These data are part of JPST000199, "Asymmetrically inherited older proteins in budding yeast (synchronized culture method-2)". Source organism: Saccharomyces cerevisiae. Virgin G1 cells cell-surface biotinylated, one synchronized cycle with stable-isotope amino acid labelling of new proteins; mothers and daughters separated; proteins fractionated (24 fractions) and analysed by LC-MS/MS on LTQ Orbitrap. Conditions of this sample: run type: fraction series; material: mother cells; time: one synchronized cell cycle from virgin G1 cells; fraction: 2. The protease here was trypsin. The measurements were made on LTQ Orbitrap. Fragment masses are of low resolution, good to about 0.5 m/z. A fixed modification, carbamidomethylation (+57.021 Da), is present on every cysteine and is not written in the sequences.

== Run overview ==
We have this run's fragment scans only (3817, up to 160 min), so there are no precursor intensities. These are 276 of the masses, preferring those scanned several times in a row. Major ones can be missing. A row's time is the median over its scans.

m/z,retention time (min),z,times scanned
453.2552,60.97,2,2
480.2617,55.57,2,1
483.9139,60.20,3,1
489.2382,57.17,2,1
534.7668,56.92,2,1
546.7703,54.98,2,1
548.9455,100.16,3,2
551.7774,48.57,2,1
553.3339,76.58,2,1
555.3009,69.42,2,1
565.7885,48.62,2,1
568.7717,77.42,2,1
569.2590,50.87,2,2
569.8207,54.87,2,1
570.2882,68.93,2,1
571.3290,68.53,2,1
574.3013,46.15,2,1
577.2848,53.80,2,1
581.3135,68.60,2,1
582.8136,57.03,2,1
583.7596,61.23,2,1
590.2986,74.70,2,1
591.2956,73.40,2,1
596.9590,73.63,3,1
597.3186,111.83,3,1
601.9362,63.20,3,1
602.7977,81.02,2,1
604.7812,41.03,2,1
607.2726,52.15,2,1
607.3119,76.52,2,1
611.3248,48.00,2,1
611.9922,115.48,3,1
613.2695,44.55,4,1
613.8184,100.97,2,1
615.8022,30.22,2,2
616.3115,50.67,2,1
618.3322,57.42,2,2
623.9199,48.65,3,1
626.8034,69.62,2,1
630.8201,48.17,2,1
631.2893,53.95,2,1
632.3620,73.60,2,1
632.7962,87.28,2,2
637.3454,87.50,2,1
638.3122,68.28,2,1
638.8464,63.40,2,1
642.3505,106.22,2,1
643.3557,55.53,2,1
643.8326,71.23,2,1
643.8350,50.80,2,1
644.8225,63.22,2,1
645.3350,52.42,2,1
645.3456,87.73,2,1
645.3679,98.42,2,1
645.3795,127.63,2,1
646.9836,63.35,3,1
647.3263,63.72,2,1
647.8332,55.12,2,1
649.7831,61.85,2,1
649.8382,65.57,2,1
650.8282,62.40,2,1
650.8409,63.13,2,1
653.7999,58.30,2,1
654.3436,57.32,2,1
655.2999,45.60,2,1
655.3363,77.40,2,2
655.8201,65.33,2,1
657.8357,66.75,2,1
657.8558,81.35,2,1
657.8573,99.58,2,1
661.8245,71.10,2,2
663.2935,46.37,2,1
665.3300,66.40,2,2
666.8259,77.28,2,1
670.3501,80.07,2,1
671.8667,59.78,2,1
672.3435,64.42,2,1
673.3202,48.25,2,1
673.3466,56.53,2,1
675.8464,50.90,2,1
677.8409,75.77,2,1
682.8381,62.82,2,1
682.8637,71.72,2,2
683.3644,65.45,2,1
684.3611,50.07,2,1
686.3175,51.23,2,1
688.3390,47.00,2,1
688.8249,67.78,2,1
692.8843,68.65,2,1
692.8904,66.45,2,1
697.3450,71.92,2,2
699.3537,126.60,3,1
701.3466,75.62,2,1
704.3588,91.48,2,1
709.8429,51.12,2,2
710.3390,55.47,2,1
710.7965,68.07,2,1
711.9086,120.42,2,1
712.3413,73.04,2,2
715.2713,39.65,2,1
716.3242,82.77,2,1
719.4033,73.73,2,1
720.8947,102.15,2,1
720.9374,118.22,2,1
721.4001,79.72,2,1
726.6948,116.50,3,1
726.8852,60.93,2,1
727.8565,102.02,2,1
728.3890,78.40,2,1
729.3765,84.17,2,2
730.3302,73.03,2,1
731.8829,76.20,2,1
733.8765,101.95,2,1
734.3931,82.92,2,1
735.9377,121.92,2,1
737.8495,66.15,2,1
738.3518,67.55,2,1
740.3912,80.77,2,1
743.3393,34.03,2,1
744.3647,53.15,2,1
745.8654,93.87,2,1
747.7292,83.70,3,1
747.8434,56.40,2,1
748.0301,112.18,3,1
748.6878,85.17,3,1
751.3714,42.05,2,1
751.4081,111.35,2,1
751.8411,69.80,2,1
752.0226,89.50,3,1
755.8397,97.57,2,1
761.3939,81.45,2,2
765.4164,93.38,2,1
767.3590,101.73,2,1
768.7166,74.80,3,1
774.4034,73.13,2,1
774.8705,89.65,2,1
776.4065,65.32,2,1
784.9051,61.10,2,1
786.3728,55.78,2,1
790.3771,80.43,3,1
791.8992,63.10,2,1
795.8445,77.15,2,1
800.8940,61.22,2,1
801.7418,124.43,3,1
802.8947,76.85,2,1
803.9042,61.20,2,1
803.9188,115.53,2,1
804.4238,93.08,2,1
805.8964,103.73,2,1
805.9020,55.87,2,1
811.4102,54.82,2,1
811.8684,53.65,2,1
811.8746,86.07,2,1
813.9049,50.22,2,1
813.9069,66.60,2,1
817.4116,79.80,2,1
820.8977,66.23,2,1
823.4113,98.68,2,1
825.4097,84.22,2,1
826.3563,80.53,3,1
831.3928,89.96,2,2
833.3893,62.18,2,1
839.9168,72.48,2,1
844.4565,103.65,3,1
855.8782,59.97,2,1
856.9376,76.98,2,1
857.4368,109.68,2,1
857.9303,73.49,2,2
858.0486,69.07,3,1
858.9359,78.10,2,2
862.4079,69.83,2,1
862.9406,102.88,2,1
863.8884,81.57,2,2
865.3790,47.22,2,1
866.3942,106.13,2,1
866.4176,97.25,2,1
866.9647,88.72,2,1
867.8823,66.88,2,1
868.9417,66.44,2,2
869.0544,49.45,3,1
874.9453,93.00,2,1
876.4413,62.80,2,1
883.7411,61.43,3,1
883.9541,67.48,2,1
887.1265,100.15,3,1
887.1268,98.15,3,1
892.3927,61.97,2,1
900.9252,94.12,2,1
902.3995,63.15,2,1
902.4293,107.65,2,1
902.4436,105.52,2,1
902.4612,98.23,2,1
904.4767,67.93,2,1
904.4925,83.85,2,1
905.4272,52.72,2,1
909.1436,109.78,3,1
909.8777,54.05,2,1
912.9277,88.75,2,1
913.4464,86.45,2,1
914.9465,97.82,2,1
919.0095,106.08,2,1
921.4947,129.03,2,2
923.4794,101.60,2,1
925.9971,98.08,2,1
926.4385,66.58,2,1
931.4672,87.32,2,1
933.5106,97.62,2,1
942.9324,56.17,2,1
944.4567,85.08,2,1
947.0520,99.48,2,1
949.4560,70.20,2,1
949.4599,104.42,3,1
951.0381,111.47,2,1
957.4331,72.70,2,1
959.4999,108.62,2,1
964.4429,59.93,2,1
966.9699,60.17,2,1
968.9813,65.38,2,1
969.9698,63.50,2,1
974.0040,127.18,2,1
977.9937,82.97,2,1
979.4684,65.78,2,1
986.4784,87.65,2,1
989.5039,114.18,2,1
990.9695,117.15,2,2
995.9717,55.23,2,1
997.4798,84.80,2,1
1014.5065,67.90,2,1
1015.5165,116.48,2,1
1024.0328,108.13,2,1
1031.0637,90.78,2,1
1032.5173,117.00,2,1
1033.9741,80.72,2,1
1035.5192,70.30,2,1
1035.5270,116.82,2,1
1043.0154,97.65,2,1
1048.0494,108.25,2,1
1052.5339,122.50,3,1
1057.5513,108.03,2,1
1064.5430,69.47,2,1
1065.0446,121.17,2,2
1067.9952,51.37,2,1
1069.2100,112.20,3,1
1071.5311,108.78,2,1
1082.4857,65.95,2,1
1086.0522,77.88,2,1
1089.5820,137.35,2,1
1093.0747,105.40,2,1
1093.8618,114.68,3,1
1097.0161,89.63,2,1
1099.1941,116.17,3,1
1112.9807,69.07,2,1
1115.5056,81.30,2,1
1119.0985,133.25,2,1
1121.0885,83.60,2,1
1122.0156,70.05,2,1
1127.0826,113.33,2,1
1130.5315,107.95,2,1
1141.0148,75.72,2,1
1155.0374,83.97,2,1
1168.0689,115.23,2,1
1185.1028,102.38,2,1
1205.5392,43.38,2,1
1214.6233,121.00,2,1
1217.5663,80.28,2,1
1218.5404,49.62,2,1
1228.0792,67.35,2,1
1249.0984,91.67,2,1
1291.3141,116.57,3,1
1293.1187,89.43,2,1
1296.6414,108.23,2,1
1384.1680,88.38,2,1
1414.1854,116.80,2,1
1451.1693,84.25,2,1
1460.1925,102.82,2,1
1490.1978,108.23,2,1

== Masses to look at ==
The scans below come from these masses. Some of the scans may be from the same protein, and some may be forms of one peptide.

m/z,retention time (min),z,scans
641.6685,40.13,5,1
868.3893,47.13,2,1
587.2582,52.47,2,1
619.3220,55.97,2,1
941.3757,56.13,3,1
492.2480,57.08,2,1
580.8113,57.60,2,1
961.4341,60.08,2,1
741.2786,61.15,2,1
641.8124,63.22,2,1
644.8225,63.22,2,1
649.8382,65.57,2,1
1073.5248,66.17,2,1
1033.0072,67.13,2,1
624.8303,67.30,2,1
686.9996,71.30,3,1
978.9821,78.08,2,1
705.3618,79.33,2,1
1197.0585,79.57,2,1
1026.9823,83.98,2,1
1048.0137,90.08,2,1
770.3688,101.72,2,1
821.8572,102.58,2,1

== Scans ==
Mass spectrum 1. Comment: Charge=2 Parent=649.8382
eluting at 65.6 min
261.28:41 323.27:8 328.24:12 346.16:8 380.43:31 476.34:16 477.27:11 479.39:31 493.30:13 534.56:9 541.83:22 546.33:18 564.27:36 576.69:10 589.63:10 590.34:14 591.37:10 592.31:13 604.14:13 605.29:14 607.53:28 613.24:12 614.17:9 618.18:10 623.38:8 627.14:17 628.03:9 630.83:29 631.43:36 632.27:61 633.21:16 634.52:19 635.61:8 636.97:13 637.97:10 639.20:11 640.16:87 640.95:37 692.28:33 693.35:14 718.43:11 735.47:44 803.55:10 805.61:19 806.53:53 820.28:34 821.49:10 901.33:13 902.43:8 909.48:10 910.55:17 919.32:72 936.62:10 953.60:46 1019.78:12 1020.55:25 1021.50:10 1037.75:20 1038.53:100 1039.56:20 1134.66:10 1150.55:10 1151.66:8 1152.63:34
Best hit: DTEFAQQVLNK(+6)
Estimated confidence: near certain, 99%
Fragment annotation:
mz,ion
328.24,b3-H2O
346.16,b3
380.43,y3
479.39,y4
493.30,b4
541.83,y9 2+
546.33,b5-H2O
564.27,b5
607.53,y5
692.28,b6
693.35,b6 isotope
718.43,y6-NH3
735.47,y6
806.53,y7
820.28,b7
919.32,b8
953.60,y8

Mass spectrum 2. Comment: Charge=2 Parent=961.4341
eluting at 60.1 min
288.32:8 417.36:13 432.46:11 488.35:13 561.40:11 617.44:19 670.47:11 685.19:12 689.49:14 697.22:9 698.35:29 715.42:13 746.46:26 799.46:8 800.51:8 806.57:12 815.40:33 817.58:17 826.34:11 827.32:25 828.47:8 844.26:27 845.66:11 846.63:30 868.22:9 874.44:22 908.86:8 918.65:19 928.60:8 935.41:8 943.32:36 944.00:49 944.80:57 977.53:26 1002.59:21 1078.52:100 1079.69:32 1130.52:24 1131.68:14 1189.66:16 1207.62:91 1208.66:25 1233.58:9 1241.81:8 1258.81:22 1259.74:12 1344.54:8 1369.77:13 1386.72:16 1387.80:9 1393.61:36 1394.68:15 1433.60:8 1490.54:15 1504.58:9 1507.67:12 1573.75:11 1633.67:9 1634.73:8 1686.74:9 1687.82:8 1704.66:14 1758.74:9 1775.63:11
Best hit: VADENWETCQQETLAK
Estimated confidence: near certain, 99%
Fragment annotation:
mz,ion
432.46,y4
561.40,y5
689.49,y6
697.22,b6-H2O or y11 2+
698.35,b6-NH3
715.42,b6
799.46,y7-H2O
817.58,y7
826.34,b7-H2O
827.32,b7-NH3
828.47,b7-NH3 isotope
844.26,b7
977.53,y8
1078.52,y9
1079.69,y9 isotope
1207.62,y10
1208.66,y10 isotope
1233.58,b10
1344.54,b11-NH3
1393.61,y11
1394.68,y11 isotope
1490.54,b12
1507.67,y12
1573.75,b13-H2O
1686.74,b14-H2O
1704.66,b14
1758.74,b15-NH3
1775.63,b15

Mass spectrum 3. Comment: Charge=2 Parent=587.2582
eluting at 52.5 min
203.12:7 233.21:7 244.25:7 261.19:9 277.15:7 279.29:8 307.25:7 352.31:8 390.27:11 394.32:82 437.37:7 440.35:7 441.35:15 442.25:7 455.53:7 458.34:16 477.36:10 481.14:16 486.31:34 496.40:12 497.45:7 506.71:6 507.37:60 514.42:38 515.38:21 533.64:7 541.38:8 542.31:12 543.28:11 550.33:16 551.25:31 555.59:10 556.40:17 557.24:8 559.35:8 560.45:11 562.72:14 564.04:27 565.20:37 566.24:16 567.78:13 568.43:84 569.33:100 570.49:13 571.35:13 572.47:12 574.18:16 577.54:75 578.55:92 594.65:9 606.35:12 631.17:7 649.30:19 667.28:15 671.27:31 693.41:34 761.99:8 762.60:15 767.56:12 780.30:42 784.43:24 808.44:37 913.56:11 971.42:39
Best hit: SDYDSVISCK
Estimated confidence: near certain, 99%
Fragment annotation:
mz,ion
203.12,b2
307.25,y2
394.32,y3
481.14,b4
486.31,y8 2+
507.37,y4
550.33,b5-H2O
568.43,b5
578.55,prec-H2O 2+
606.35,y5
649.30,b6-H2O
667.28,b6
693.41,y6
780.30,b7
808.44,y7
971.42,y8

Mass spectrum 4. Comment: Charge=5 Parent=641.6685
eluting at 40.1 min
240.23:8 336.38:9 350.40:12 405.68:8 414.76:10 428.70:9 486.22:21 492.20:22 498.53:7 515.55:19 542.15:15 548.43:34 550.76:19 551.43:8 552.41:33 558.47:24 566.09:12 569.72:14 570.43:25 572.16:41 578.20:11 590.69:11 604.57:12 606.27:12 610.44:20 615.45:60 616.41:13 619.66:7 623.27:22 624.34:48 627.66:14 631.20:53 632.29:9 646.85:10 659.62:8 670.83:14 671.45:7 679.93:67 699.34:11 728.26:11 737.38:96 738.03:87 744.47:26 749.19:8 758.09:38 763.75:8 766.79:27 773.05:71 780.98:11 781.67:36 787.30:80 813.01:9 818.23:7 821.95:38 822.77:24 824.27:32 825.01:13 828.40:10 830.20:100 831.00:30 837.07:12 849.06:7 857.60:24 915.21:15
Best hit: EKPNTFEQDKEGEQADEEEDEGDNEHR
Estimated confidence: very likely, 90%
Fragment annotation:
mz,ion
240.23,b2-H2O
428.70,y7 2+
486.22,y8 2+
550.76,y9 2+
558.47,y14 3+
570.43,b5
578.20,b15 3+
615.45,y10 2+
679.93,y11 2+
699.34,b6-H2O
737.38,y12 2+
744.47,y19 3+
766.79,b13 2+
773.05,y13 2+
787.30,y20 3+
830.20,y21 3+
837.07,y14 2+
857.60,b15-H2O 2+

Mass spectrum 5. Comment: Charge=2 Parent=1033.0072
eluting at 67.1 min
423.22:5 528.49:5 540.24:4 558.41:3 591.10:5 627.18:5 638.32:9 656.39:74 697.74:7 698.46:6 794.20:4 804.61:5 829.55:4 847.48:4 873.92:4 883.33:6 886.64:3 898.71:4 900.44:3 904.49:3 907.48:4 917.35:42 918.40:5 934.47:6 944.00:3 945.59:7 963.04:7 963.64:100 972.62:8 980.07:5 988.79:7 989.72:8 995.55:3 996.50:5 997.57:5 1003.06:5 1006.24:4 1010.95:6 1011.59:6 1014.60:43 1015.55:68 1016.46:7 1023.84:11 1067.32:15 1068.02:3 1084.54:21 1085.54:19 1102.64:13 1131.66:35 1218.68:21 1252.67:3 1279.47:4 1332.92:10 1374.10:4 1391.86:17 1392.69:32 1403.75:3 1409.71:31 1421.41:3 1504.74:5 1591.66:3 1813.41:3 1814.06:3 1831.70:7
Best hit: QTEDSTANSPAPPLPPLDSK
Estimated confidence: near certain, 99%
Fragment annotation:
mz,ion
638.32,y6-H2O
656.39,y6
847.48,b8
917.35,b9-NH3
918.40,b9-NH3 isotope
934.47,b9
945.59,y9-H2O
963.64,y9
1023.84,prec-H2O 2+
1084.54,b11-H2O
1102.64,b11
1131.66,y11
1218.68,y12
1332.92,y13
1392.69,b14-NH3
1403.75,y14
1409.71,b14
1504.74,y15

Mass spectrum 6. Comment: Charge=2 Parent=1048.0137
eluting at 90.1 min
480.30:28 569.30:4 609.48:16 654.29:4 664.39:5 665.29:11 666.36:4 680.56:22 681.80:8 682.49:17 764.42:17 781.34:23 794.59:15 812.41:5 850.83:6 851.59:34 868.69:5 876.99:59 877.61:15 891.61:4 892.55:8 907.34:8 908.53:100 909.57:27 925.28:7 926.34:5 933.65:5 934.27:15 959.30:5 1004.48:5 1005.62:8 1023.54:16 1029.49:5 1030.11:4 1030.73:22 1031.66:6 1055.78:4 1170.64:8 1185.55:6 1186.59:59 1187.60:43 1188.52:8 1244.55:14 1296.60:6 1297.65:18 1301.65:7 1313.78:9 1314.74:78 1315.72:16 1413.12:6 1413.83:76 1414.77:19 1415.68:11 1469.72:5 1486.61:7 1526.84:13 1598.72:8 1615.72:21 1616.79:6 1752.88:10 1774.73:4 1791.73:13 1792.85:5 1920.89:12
Best hit: VENPEIVQMFGGNAEGLER(+6)
Estimated confidence: near certain, 99%
Fragment annotation:
mz,ion
480.30,y4
569.30,b5
609.48,y5
654.29,a6
664.39,b6-H2O
665.29,b6-NH3
666.36,b6-NH3 isotope
680.56,y6
682.49,b6
764.42,b7-NH3
781.34,b7
794.59,y7
851.59,y8
876.99,y16 2+
892.55,b8-NH3
908.53,y9
925.28,y17-H2O 2+
934.27,y17 2+
1023.54,b9-NH3
1055.78,y10
1170.64,b10-NH3
1186.59,y11
1244.55,b11
1296.60,y12-H2O
1297.65,y12-NH3
1301.65,b12
1314.74,y12
1315.72,y12 isotope
1413.83,y13
1414.77,y13 isotope
1469.72,b14-NH3
1486.61,b14
1526.84,y14
1598.72,b15-NH3
1615.72,b15
1616.79,b15 isotope
1752.88,y16

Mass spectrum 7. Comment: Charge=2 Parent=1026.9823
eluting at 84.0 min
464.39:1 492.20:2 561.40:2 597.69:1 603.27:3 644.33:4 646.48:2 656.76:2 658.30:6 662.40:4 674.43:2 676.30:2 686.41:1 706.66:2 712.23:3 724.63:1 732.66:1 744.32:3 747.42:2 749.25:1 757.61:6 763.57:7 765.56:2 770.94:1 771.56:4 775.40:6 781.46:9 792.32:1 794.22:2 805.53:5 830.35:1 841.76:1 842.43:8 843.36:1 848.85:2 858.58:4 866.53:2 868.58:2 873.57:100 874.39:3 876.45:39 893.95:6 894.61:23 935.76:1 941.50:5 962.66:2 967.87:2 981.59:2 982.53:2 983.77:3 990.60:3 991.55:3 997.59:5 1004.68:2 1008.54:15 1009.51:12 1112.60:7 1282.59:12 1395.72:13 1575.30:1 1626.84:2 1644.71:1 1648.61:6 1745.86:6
Best hit: CFPPGVIGIDEGSDEAYVK
Estimated confidence: near certain, 99%
Fragment annotation:
mz,ion
658.30,b6
771.56,b7
873.57,y17 2+
941.50,b9
997.59,y9
1112.60,y10
1282.59,y12
1395.72,y13
1644.71,b16
1745.86,y17

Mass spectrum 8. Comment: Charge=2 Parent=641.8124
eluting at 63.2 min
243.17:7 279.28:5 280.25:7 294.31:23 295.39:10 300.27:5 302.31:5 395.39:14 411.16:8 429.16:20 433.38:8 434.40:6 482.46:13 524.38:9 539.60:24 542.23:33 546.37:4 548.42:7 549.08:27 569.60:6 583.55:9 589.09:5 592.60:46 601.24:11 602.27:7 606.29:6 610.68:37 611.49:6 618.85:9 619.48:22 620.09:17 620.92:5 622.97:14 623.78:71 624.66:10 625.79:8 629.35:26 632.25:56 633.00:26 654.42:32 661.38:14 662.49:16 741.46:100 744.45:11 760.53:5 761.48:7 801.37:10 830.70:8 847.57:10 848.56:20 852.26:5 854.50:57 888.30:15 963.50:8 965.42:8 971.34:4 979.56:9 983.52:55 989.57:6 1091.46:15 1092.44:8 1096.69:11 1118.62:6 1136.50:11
Best hit: GEIELSDGSTFK
Estimated confidence: near certain, 99%
Fragment annotation:
mz,ion
294.31,y2
300.27,b3
395.39,y3
411.16,b4-H2O
429.16,b4
482.46,y4
524.38,b5-H2O
539.60,y5
542.23,b5
549.08,y10 2+
629.35,b6
633.00,prec-H2O 2+
654.42,y6
741.46,y7
744.45,b7
801.37,b8
854.50,y8
888.30,b9
965.42,y9-H2O
983.52,y9
989.57,b10
1096.69,y10
1118.62,b11-H2O
1136.50,b11

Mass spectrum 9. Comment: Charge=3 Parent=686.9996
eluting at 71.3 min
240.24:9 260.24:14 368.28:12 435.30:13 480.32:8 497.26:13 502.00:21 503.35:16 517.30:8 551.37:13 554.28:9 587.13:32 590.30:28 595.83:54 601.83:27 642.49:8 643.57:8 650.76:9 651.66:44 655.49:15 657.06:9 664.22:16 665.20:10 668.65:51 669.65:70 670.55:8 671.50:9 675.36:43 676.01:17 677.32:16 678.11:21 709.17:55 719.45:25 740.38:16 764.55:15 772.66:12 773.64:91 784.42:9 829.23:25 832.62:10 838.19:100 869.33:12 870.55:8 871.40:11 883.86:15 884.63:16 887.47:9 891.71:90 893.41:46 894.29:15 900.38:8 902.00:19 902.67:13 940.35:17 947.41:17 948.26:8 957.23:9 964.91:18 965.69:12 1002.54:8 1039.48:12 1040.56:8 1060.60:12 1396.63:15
Best hit: QQQEEDEAVDEIKQEIK
Estimated confidence: near certain, 99%
Fragment annotation:
mz,ion
260.24,y2
497.26,b4-NH3
502.00,y8 2+
517.30,y4
551.37,y9 2+
587.13,y10 2+ or b10 2+
601.83,y15 3+
642.49,b11-H2O 2+ or y11-H2O 2+
651.66,y11 2+ or b11 2+
709.17,y12 2+
740.38,b6-H2O or y6-H2O
764.55,y13-H2O 2+
773.64,y13 2+
838.19,y14 2+
869.33,b7-H2O
887.47,y7 or b7
900.38,b15 2+
902.00,y15 2+
940.35,b8-H2O
957.23,b16 2+ or y16-H2O 2+
1002.54,y8
1396.63,b12-H2O

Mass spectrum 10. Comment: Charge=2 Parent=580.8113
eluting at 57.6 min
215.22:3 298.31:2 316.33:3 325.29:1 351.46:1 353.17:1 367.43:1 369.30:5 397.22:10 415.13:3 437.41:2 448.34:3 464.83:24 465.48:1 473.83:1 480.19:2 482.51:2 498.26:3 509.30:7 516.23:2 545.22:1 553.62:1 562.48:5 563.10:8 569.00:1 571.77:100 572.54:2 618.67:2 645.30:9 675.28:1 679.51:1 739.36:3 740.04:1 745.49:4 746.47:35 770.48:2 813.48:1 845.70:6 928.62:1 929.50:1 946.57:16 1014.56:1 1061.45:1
Best hit: VDTVTYDLTK(+6)
Estimated confidence: near certain, 99%
Fragment annotation:
mz,ion
215.22,b2
298.31,b3-H2O
316.33,b3
397.22,b4-H2O
415.13,b4
464.83,y8-H2O 2+
482.51,y4
498.26,b5-H2O
571.77,prec-H2O 2+
645.30,y5
746.47,y6
845.70,y7
946.57,y8

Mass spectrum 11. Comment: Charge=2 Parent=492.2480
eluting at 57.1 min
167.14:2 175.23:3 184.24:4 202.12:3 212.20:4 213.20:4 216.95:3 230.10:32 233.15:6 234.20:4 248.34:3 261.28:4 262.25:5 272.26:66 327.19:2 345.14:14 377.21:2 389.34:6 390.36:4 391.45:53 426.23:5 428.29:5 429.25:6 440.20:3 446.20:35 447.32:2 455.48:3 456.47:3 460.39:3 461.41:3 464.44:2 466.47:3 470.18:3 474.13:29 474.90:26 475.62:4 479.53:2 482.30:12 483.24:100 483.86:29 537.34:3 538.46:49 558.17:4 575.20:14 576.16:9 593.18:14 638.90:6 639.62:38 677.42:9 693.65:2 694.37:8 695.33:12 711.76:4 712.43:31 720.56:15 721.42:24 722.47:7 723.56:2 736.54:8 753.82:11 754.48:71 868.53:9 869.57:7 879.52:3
Best hit: NDDTFLPR(+6)
Estimated confidence: near certain, 99%
Fragment annotation:
mz,ion
202.12,a2
212.20,b2-H2O
230.10,b2
327.19,b3-H2O
345.14,b3
391.45,y3
429.25,b4-NH3
446.20,b4
447.32,b4 isotope
483.24,prec-H2O 2+
538.46,y4
575.20,b5-H2O
593.18,b5
639.62,y5
736.54,y6-H2O
754.48,y6

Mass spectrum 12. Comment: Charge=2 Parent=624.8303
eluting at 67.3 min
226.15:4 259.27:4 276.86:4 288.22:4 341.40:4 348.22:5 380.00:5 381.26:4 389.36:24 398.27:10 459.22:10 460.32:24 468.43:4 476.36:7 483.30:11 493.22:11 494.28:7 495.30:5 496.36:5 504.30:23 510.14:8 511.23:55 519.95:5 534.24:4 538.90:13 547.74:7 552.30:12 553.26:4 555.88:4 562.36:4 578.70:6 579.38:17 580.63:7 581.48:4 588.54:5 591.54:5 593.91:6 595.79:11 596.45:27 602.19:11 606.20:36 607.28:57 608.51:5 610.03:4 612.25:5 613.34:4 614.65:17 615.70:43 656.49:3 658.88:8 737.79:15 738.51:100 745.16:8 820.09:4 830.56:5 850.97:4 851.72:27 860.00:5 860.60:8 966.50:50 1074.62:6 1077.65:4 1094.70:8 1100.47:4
Best hit: GPQDIDLDTIR(+6)
Estimated confidence: near certain, 99%
Fragment annotation:
mz,ion
381.26,b4-NH3
398.27,b4
483.30,a5
493.22,b5-H2O or y4-NH3
511.23,b5
538.90,y9-H2O 2+
596.45,y10 2+
615.70,prec-H2O 2+
738.51,y6
851.72,y7
966.50,y8
1077.65,y9-NH3
1094.70,y9

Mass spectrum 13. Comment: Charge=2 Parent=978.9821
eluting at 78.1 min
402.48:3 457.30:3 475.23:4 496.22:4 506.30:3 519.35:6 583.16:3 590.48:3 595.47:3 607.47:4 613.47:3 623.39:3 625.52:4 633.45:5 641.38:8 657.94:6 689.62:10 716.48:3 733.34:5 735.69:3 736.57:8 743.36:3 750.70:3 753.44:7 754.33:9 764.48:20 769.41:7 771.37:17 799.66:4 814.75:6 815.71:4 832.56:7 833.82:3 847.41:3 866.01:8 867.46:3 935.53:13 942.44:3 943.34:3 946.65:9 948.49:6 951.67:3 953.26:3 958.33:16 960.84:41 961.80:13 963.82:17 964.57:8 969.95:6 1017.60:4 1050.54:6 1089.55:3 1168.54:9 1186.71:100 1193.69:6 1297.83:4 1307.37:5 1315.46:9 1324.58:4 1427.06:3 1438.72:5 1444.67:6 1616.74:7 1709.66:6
Best hit: LLNGDEEPLPDMNTGITK
Estimated confidence: near certain, 99%
Fragment annotation:
mz,ion
496.22,b5-NH3
519.35,y5
633.45,y6
743.36,a7
753.44,b7-H2O
754.33,b7-NH3
764.48,y7
771.37,b7
866.01,y16 2+
969.95,prec-H2O 2+
1050.54,a10
1089.55,y10
1168.54,y11-H2O
1186.71,y11
1193.69,b11
1324.58,b12
1438.72,b13
1444.67,y13
1616.74,y15

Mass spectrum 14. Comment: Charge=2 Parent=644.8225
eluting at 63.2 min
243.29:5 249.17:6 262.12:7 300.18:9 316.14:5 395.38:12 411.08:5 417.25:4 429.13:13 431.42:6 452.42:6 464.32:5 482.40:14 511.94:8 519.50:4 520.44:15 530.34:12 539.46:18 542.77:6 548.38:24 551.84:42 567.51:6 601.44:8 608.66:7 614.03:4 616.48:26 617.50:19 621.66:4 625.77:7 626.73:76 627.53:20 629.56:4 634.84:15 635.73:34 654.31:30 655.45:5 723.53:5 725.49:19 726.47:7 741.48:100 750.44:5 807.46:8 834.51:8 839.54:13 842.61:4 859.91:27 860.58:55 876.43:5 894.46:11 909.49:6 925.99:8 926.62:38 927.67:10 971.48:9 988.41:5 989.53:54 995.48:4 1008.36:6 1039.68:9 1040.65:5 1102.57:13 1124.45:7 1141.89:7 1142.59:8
Against scan 8, this peptide measures about 6.02 Da heavier. Recurring here: that scan's b4. Shifted by that mass, divided by the ion's charge: scan 8's y8 to 860.58, y9 to 989.53, y10 to 1102.57, y10 2+ to 551.84.
Best hit: GEIELSDGSTFK(+6)
Estimated confidence: near certain, 99%
Fragment annotation:
mz,ion
300.18,b3 or y2
411.08,b4-H2O
429.13,b4
551.84,y10 2+
601.44,a6
616.48,y11 2+
635.73,prec-H2O 2+
842.61,y8-H2O
860.58,y8
971.48,b10-H2O or y9-H2O
989.53,y9
1102.57,y10

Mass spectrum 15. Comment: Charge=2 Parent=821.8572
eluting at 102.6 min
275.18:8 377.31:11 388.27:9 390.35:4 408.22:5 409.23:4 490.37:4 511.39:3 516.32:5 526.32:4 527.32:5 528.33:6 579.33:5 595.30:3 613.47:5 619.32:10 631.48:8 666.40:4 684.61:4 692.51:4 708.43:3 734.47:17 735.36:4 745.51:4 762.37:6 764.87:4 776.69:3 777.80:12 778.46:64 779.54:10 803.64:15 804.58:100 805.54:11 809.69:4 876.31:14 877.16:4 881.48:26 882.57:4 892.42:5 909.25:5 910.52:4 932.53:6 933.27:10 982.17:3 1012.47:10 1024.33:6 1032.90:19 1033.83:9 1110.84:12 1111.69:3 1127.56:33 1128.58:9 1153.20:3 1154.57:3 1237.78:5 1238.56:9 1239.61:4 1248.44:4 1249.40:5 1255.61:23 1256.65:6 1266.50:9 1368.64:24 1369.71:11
Best hit: NCLQDMFDEITEK
Estimated confidence: near certain, 99%
Fragment annotation:
mz,ion
275.18,b2
377.31,y3
388.27,b3
490.37,y4
516.32,b4
613.47,b5-H2O
619.32,y5
631.48,b5
734.47,y6
735.36,y6 isotope
762.37,b6
764.87,y12 2+
881.48,y7
882.57,y7 isotope
892.42,b7-NH3
909.25,b7
1012.47,y8
1024.33,b8
1127.56,y9
1128.58,y9 isotope
1238.56,y10-NH3 or a10
1248.44,b10-H2O
1249.40,b10-NH3
1255.61,y10
1256.65,y10 isotope
1266.50,b10
1368.64,y11
1369.71,y11 isotope

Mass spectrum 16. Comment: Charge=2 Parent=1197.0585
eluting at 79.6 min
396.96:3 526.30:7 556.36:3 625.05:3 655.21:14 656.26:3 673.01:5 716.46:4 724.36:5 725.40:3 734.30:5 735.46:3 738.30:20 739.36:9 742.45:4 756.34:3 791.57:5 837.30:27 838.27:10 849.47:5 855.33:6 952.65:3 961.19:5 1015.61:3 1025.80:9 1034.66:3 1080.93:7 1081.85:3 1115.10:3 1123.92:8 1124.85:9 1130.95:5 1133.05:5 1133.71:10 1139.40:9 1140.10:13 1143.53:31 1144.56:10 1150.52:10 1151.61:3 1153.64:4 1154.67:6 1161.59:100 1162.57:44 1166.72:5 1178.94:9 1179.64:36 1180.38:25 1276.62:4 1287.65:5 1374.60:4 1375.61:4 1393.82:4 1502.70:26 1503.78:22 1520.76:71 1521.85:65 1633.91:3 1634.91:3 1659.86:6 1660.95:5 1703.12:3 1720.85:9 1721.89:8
Best hit: DVEETVSIPFDPSKDTFDHSK
Estimated confidence: near certain, 99%
Fragment annotation:
mz,ion
556.36,b5-H2O
655.21,b6-H2O
656.26,b6-H2O isotope
716.46,y6-H2O
734.30,y6
735.46,y6 isotope
742.45,b7-H2O
849.47,y7
855.33,b8-H2O
961.19,y17 2+
1025.80,y18 2+
1139.40,y20 2+
1161.59,y10
1162.57,y10 isotope
1276.62,y11
1502.70,y13-H2O
1503.78,y13-H2O isotope
1520.76,y13
1521.85,y13 isotope
1633.91,y14
1634.91,y14 isotope
1659.86,b15
1660.95,b15 isotope
1720.85,y15
1721.89,y15 isotope

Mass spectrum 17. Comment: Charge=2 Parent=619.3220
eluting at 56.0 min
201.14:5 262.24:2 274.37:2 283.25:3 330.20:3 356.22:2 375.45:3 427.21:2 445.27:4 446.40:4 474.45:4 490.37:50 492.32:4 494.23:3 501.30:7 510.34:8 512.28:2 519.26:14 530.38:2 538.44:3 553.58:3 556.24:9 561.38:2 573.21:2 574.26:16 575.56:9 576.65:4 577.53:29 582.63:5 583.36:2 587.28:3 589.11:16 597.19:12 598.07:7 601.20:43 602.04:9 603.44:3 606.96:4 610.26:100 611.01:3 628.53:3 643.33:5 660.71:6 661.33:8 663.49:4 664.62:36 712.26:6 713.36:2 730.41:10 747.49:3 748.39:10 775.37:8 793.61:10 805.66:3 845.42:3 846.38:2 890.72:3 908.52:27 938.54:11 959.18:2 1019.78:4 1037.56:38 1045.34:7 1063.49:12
Best hit: SIEDESSPLVR(+6)
Estimated confidence: near certain, 99%
Fragment annotation:
mz,ion
201.14,b2
262.24,y2-H2O
330.20,b3
427.21,b4-H2O
445.27,b4
490.37,y4
519.26,y9 2+
556.24,b5-H2O
574.26,b5
577.53,y5
610.26,prec-H2O 2+
643.33,b6-H2O
661.33,b6
664.62,y6
730.41,b7-H2O
748.39,b7
793.61,y7
845.42,b8
908.52,y8
1037.56,y9

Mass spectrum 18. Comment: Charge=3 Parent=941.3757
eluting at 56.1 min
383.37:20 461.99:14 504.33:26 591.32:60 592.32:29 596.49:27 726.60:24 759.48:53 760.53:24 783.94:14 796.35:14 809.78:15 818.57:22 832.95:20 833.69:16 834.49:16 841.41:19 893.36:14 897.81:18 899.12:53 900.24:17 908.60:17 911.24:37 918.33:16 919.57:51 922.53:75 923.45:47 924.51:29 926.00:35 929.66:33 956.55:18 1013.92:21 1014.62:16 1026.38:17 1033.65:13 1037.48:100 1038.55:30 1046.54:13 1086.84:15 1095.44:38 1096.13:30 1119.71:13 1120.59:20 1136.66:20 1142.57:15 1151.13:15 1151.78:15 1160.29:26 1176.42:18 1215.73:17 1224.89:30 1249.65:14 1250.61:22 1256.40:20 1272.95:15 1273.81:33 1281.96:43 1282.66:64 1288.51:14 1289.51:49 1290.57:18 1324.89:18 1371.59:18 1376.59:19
Best hit: MKDEEYDDDDDNSNVDYYNVAHR
Estimated confidence: near certain, 99%
Fragment annotation:
mz,ion
383.37,y3
461.99,y7 2+
504.33,b4
596.49,y5
726.60,y12 2+
759.48,y6
760.53,y6 isotope
783.94,y13 2+
796.35,b6
841.41,y14 2+
893.36,b15 2+ or b7-H2O
899.12,y15 2+
911.24,b7
922.53,y7
923.45,y7 isotope
956.55,y16 2+
1013.92,y17 2+
1026.38,b8
1037.48,y8
1038.55,y8 isotope
1095.44,y18 2+
1136.66,y9
1160.29,y19 2+
1224.89,y20 2+
1250.61,y10
1256.40,b10 or b21 2+
1281.96,y21 2+
1324.89,b22 2+
1371.59,b11

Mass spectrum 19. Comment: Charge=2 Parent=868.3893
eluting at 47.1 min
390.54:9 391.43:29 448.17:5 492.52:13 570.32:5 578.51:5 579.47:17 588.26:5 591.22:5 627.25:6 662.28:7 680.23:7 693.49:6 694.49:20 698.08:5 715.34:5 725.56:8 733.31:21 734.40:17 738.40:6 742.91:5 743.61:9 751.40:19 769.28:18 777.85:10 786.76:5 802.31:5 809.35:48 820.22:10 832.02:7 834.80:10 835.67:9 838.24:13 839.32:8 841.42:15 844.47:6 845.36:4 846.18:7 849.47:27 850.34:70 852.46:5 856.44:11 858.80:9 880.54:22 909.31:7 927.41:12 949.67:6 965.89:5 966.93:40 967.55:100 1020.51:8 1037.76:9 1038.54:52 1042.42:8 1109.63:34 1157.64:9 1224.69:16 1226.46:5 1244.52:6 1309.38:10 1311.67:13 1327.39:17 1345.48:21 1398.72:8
Best hit: YSSSSDAASADDSTPLR(+6)
Estimated confidence: near certain, 99%
Fragment annotation:
mz,ion
391.43,y3
492.52,y4
579.47,y5
627.25,b6
680.23,b7-H2O
694.49,y6
743.61,y15 2+
751.40,b8-H2O
769.28,b8
809.35,y7
856.44,b9
880.54,y8
927.41,b10
949.67,y9-H2O
967.55,y9
1020.51,y10-H2O
1038.54,y10
1042.42,b11
1109.63,y11
1157.64,b12
1224.69,y12
1226.46,b13-H2O
1244.52,b13
1311.67,y13
1345.48,b14
1398.72,y14

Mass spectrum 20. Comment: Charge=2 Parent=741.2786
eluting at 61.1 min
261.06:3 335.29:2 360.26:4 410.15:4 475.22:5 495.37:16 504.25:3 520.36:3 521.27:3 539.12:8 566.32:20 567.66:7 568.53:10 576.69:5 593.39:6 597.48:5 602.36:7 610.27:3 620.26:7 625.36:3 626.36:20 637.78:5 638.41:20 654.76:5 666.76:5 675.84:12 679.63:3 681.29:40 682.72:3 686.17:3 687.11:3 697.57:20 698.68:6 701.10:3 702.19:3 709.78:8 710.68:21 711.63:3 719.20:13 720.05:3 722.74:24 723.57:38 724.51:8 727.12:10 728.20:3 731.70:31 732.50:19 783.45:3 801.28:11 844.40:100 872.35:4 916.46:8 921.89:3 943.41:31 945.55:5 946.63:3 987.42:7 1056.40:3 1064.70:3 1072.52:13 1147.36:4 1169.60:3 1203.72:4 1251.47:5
Best hit: YDMEVYDACCR
Estimated confidence: near certain, 99%
Fragment annotation:
mz,ion
335.29,y2
410.15,b3
495.37,y3
521.27,b4-H2O
539.12,b4
566.32,y4
602.36,y9 2+
620.26,b5-H2O
638.41,b5
681.29,y5
783.45,b6-H2O
801.28,b6
844.40,y6
916.46,b7
943.41,y7
987.42,b8
1072.52,y8
1147.36,b9

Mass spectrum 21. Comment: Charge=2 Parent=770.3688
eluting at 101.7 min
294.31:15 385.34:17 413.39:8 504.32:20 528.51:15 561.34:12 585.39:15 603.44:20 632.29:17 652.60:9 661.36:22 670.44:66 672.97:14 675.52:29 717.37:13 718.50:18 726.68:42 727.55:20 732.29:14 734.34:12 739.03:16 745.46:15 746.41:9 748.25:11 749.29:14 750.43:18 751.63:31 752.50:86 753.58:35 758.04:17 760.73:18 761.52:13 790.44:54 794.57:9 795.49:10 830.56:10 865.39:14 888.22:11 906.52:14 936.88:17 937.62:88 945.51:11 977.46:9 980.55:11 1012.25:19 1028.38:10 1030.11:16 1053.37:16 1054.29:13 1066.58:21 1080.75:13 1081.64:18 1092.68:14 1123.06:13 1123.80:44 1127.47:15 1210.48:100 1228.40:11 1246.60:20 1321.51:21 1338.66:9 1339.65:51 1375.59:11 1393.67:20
Best hit: SIESGEFDFDLFK(+6)
Estimated confidence: near certain, 99%
Fragment annotation:
mz,ion
413.39,y3
528.51,y4
585.39,b6-H2O
603.44,b6
670.44,y11 2+
675.52,y5
726.68,y12 2+
732.29,b7-H2O
750.43,b7
790.44,y6
865.39,b8
937.62,y7
1066.58,y8
1123.80,y9
1127.47,b10
1210.48,y10
1339.65,y11

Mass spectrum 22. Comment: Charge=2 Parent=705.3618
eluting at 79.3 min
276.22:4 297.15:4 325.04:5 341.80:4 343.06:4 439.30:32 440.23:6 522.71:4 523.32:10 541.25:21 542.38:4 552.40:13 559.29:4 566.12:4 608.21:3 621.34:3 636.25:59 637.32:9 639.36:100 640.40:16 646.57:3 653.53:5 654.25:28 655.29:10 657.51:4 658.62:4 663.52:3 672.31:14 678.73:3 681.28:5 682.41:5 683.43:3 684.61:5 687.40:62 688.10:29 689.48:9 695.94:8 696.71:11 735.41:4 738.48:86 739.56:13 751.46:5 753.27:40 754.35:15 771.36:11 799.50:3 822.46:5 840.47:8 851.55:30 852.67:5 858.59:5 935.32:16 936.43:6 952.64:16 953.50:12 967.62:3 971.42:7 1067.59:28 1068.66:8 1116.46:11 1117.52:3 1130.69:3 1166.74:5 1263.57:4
Best hit: ENVDTIVSLYEK
Estimated confidence: near certain, 99%
Fragment annotation:
mz,ion
276.22,y2
439.30,y3
541.25,b5-H2O
552.40,y4
559.29,b5
621.34,y5-H2O
639.36,y5
640.40,y5 isotope
672.31,b6
696.71,prec-H2O 2+
738.48,y6
739.56,y6 isotope
771.36,b7
840.47,b8-H2O
851.55,y7
852.67,y7 isotope
858.59,b8
952.64,y8
953.50,y8 isotope
971.42,b9
1067.59,y9
1068.66,y9 isotope
1166.74,y10

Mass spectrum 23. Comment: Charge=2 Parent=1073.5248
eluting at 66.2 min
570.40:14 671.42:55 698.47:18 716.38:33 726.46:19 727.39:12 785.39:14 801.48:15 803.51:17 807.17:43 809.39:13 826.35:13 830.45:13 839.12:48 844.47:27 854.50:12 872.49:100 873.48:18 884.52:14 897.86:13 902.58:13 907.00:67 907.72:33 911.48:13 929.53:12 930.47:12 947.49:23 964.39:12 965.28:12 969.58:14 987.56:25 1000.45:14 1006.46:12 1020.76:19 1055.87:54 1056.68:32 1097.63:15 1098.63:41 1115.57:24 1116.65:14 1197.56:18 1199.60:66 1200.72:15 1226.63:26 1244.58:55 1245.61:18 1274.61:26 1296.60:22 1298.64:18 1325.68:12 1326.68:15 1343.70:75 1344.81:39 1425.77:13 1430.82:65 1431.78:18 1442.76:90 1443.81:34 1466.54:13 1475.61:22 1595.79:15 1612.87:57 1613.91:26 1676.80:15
Best hit: FADTVGIVVEQDRPGGENDK
Estimated confidence: near certain, 99%
Fragment annotation:
mz,ion
698.47,y7-H2O
716.38,y7
785.39,b8-H2O
803.51,b8
807.17,y15 2+
854.50,y8-H2O
872.49,y8
873.48,y8 isotope
884.52,b9-H2O
902.58,b9
907.00,y17 2+
969.58,y9-H2O
987.56,y9
1115.57,y10
1116.65,y10 isotope
1226.63,y11-H2O
1244.58,y11
1245.61,y11 isotope
1274.61,b12
1325.68,y12-H2O
1326.68,y12-NH3
1343.70,y12
1344.81,y12 isotope
1425.77,y13-NH3
1430.82,b13
1431.78,b13 isotope
1442.76,y13
1443.81,y13 isotope
1595.79,y15-NH3
1612.87,y15
1613.91,y15 isotope

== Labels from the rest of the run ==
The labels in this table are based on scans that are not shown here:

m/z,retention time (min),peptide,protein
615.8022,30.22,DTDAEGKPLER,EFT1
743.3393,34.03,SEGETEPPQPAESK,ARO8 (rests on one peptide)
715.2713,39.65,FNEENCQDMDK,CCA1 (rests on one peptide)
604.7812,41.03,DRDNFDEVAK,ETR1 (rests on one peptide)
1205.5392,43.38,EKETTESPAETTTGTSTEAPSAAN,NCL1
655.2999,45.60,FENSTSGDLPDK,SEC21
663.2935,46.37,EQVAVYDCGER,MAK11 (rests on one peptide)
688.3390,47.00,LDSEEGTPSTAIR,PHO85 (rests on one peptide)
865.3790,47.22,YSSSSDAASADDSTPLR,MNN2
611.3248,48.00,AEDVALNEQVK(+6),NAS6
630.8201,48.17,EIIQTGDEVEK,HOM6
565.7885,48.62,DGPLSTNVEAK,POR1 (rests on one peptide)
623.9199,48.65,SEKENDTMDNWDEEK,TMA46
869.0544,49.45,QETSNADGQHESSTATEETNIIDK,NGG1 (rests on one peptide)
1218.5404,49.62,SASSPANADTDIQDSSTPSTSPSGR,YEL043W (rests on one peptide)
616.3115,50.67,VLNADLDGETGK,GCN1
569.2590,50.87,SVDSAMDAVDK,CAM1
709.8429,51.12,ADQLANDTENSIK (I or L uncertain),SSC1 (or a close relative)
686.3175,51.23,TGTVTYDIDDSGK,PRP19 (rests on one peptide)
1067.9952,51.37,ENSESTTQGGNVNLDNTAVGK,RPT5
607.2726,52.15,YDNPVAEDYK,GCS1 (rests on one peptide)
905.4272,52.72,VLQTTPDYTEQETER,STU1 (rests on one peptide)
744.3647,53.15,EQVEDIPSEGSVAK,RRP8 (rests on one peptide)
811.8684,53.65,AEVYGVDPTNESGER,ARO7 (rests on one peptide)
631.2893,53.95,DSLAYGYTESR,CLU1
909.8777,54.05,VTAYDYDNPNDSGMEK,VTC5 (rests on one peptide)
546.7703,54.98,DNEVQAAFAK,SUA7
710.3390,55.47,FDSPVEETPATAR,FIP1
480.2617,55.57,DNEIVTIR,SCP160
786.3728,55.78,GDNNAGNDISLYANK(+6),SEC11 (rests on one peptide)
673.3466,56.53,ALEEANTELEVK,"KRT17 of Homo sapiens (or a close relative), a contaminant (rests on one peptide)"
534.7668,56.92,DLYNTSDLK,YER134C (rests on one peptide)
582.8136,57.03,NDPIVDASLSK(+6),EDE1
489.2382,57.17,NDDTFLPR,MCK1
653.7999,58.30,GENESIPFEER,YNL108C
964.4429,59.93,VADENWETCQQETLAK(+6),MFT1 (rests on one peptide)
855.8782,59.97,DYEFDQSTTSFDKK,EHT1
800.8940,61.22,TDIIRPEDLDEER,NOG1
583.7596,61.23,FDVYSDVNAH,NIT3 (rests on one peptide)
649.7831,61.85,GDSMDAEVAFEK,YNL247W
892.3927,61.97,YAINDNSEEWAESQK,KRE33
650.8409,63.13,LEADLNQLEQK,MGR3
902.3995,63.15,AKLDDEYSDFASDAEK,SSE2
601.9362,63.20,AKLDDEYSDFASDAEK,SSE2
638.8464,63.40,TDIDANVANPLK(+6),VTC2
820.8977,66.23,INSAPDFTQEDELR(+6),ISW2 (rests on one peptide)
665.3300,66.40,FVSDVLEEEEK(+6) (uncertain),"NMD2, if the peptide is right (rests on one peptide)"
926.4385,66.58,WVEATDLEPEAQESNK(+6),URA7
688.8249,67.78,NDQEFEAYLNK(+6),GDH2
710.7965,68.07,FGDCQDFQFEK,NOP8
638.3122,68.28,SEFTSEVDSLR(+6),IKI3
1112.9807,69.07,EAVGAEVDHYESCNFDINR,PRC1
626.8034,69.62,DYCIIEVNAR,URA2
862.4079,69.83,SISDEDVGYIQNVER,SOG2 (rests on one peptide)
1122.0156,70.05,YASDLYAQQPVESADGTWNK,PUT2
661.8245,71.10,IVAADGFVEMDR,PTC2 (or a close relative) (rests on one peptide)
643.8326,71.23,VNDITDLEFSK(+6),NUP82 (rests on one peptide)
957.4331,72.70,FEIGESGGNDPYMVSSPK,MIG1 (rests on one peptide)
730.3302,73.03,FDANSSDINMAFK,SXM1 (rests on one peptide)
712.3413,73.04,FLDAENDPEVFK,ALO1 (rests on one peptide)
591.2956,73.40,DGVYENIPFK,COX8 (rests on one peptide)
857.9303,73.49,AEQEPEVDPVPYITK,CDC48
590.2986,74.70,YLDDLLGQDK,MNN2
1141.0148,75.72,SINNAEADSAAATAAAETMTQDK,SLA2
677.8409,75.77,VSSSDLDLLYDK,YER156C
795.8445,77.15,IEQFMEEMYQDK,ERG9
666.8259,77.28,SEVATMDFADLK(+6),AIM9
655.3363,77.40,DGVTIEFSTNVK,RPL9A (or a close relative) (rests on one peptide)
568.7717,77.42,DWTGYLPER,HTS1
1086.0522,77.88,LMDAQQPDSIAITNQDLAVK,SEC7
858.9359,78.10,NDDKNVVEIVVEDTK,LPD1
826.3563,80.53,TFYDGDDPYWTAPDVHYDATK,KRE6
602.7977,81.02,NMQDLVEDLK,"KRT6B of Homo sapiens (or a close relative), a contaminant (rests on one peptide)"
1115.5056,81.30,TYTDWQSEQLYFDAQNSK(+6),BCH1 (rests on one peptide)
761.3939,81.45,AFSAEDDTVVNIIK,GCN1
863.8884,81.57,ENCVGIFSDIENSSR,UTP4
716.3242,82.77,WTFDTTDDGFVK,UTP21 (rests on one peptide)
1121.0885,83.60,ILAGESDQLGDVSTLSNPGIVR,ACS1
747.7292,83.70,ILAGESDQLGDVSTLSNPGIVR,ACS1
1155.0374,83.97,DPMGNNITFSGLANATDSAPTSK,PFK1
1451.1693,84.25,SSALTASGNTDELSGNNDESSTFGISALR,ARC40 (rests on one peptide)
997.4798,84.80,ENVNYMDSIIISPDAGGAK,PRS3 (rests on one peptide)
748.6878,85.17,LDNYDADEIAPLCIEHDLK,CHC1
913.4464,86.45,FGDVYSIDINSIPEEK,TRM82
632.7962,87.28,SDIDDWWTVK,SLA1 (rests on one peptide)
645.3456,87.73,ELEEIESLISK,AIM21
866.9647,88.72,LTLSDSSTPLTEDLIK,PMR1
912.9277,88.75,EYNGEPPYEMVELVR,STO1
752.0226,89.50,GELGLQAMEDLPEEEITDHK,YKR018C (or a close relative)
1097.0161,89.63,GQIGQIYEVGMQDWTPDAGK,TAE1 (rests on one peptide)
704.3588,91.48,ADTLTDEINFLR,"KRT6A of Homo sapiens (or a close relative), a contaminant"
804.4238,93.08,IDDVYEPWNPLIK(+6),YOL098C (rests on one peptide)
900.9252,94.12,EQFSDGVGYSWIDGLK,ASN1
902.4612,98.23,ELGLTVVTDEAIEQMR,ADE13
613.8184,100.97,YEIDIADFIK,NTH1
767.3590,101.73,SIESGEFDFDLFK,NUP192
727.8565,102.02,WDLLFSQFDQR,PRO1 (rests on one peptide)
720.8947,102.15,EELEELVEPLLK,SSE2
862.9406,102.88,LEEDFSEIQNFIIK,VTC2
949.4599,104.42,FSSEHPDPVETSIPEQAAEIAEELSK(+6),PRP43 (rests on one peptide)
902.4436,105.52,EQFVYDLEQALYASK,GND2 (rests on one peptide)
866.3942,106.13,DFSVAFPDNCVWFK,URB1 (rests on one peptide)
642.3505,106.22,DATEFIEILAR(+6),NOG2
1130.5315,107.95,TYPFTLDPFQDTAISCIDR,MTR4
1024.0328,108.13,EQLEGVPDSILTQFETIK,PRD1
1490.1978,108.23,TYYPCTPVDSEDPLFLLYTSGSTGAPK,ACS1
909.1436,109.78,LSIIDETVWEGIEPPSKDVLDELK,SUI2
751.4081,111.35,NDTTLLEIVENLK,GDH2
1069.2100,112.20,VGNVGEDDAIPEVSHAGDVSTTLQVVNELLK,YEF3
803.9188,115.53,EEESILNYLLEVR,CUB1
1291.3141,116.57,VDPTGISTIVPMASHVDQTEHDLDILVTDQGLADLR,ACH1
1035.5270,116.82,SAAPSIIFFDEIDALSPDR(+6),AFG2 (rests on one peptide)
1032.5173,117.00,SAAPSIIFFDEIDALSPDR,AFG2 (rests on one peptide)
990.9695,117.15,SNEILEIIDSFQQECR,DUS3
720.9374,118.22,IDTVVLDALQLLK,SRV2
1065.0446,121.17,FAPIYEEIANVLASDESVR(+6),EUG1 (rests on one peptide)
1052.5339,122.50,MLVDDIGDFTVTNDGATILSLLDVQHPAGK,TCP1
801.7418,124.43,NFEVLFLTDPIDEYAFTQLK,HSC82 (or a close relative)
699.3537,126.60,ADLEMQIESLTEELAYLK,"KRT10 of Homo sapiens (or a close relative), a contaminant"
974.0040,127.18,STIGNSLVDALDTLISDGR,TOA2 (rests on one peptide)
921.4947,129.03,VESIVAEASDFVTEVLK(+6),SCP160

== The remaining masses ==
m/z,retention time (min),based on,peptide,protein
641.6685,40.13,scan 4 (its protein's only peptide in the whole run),EKPNTFEQDKEGEQADEEEDEGDNEHR,KCS1 (rests on one peptide)
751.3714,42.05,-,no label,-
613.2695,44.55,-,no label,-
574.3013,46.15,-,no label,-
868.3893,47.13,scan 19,YSSSSDAASADDSTPLR(+6),MNN2
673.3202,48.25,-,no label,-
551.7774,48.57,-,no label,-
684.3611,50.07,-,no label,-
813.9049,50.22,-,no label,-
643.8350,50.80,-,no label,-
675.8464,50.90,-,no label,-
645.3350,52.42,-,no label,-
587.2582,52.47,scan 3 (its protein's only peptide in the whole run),SDYDSVISCK,NUP120 (rests on one peptide)
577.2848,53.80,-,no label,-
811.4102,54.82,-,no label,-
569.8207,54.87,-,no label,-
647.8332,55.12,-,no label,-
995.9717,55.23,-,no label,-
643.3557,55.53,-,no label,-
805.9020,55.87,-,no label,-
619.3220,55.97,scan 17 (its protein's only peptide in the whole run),SIEDESSPLVR(+6),TRM3 (rests on one peptide)
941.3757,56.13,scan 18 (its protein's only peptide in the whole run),MKDEEYDDDDDNSNVDYYNVAHR,SNF2 (rests on one peptide)
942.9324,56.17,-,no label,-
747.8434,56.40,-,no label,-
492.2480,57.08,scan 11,NDDTFLPR(+6),MCK1
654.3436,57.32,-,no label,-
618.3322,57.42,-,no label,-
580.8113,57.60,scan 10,VDTVTYDLTK(+6),FRS2
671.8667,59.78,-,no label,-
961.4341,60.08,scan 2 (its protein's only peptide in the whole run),VADENWETCQQETLAK,MFT1 (rests on one peptide)
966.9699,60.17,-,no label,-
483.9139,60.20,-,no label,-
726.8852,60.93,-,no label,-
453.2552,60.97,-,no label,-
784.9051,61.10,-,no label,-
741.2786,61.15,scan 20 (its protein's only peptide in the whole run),YDMEVYDACCR,CNA1 (rests on one peptide)
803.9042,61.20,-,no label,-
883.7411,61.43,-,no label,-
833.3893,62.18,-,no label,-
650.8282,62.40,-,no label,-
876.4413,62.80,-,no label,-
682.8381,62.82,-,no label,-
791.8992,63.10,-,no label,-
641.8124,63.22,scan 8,GEIELSDGSTFK,NUP192
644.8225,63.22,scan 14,GEIELSDGSTFK(+6),NUP192
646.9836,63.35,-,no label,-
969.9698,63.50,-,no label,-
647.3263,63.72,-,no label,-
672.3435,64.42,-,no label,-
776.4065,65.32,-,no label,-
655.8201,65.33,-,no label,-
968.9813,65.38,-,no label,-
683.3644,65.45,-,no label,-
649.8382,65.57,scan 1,DTEFAQQVLNK(+6),SKI3
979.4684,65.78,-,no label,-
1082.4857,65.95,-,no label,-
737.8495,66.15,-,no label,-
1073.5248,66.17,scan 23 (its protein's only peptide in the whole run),FADTVGIVVEQDRPGGENDK,BNA1 (rests on one peptide)
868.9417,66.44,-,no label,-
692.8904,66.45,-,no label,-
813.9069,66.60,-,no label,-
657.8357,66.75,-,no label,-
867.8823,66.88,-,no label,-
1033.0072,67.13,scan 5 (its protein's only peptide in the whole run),QTEDSTANSPAPPLPPLDSK,BRO1 (rests on one peptide)
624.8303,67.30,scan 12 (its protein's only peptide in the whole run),GPQDIDLDTIR(+6),MGR1 (rests on one peptide)
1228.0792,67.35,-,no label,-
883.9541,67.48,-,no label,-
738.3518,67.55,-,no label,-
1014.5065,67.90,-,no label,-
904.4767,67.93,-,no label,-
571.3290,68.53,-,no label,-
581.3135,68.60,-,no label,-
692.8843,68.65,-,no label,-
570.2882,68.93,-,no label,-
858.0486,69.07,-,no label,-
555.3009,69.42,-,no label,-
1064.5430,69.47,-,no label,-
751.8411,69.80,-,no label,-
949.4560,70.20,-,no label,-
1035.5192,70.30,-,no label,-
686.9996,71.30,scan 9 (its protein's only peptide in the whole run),QQQEEDEAVDEIKQEIK,SEC9 (rests on one peptide)
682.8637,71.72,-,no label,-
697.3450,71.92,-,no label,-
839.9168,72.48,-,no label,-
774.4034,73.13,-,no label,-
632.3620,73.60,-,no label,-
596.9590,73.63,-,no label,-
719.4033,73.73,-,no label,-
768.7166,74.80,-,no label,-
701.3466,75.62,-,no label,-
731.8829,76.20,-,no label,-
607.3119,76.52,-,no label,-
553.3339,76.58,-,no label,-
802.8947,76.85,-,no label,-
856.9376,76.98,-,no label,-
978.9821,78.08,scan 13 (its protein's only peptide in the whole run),LLNGDEEPLPDMNTGITK,TCB2 (rests on one peptide)
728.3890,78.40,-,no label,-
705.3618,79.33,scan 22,ENVDTIVSLYEK,YGR201C
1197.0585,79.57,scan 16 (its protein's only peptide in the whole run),DVEETVSIPFDPSKDTFDHSK,SPF1 (rests on one peptide)
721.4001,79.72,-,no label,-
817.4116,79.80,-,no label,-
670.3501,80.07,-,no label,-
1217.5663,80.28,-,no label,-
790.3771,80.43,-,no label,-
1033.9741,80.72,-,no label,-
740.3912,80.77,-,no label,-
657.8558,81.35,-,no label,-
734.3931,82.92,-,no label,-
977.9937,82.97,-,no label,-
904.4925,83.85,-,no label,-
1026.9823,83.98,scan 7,CFPPGVIGIDEGSDEAYVK,RPC40
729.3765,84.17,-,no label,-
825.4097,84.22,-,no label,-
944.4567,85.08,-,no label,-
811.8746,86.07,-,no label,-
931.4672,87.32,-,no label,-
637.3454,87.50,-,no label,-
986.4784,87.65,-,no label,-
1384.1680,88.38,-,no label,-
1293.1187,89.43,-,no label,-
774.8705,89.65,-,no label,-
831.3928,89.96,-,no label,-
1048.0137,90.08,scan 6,VENPEIVQMFGGNAEGLER(+6),FKS1
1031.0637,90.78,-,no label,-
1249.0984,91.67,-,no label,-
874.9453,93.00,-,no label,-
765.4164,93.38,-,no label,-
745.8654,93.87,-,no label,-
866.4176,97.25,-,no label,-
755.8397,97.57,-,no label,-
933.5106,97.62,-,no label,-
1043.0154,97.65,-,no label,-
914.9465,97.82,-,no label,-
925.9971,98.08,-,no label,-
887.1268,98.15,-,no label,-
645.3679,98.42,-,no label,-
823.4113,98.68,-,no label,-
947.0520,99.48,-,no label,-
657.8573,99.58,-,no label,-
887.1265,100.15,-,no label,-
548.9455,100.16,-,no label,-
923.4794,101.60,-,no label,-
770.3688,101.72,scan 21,SIESGEFDFDLFK(+6),NUP192
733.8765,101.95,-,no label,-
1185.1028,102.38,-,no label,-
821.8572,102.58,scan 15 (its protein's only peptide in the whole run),NCLQDMFDEITEK,ALG12 (rests on one peptide)
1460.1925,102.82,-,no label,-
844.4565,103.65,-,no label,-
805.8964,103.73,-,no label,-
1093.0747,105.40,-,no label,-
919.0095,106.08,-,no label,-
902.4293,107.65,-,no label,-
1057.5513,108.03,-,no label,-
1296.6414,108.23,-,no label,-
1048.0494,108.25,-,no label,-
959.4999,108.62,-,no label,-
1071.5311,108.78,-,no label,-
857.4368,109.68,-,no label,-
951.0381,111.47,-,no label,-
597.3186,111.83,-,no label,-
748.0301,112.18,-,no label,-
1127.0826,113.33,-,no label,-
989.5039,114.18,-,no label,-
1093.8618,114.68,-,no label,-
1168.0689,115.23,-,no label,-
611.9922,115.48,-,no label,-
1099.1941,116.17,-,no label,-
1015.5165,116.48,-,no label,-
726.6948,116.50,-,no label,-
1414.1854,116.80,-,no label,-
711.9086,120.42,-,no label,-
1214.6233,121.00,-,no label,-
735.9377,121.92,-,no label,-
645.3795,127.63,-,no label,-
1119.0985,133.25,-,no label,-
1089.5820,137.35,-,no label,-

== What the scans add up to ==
- Scans 8, 14 and 21: 2 peptides of Nucleoporin NUP192 (NUP192, P47054). These scans cover residues 14-26 and 54-65 of its 1683 residues.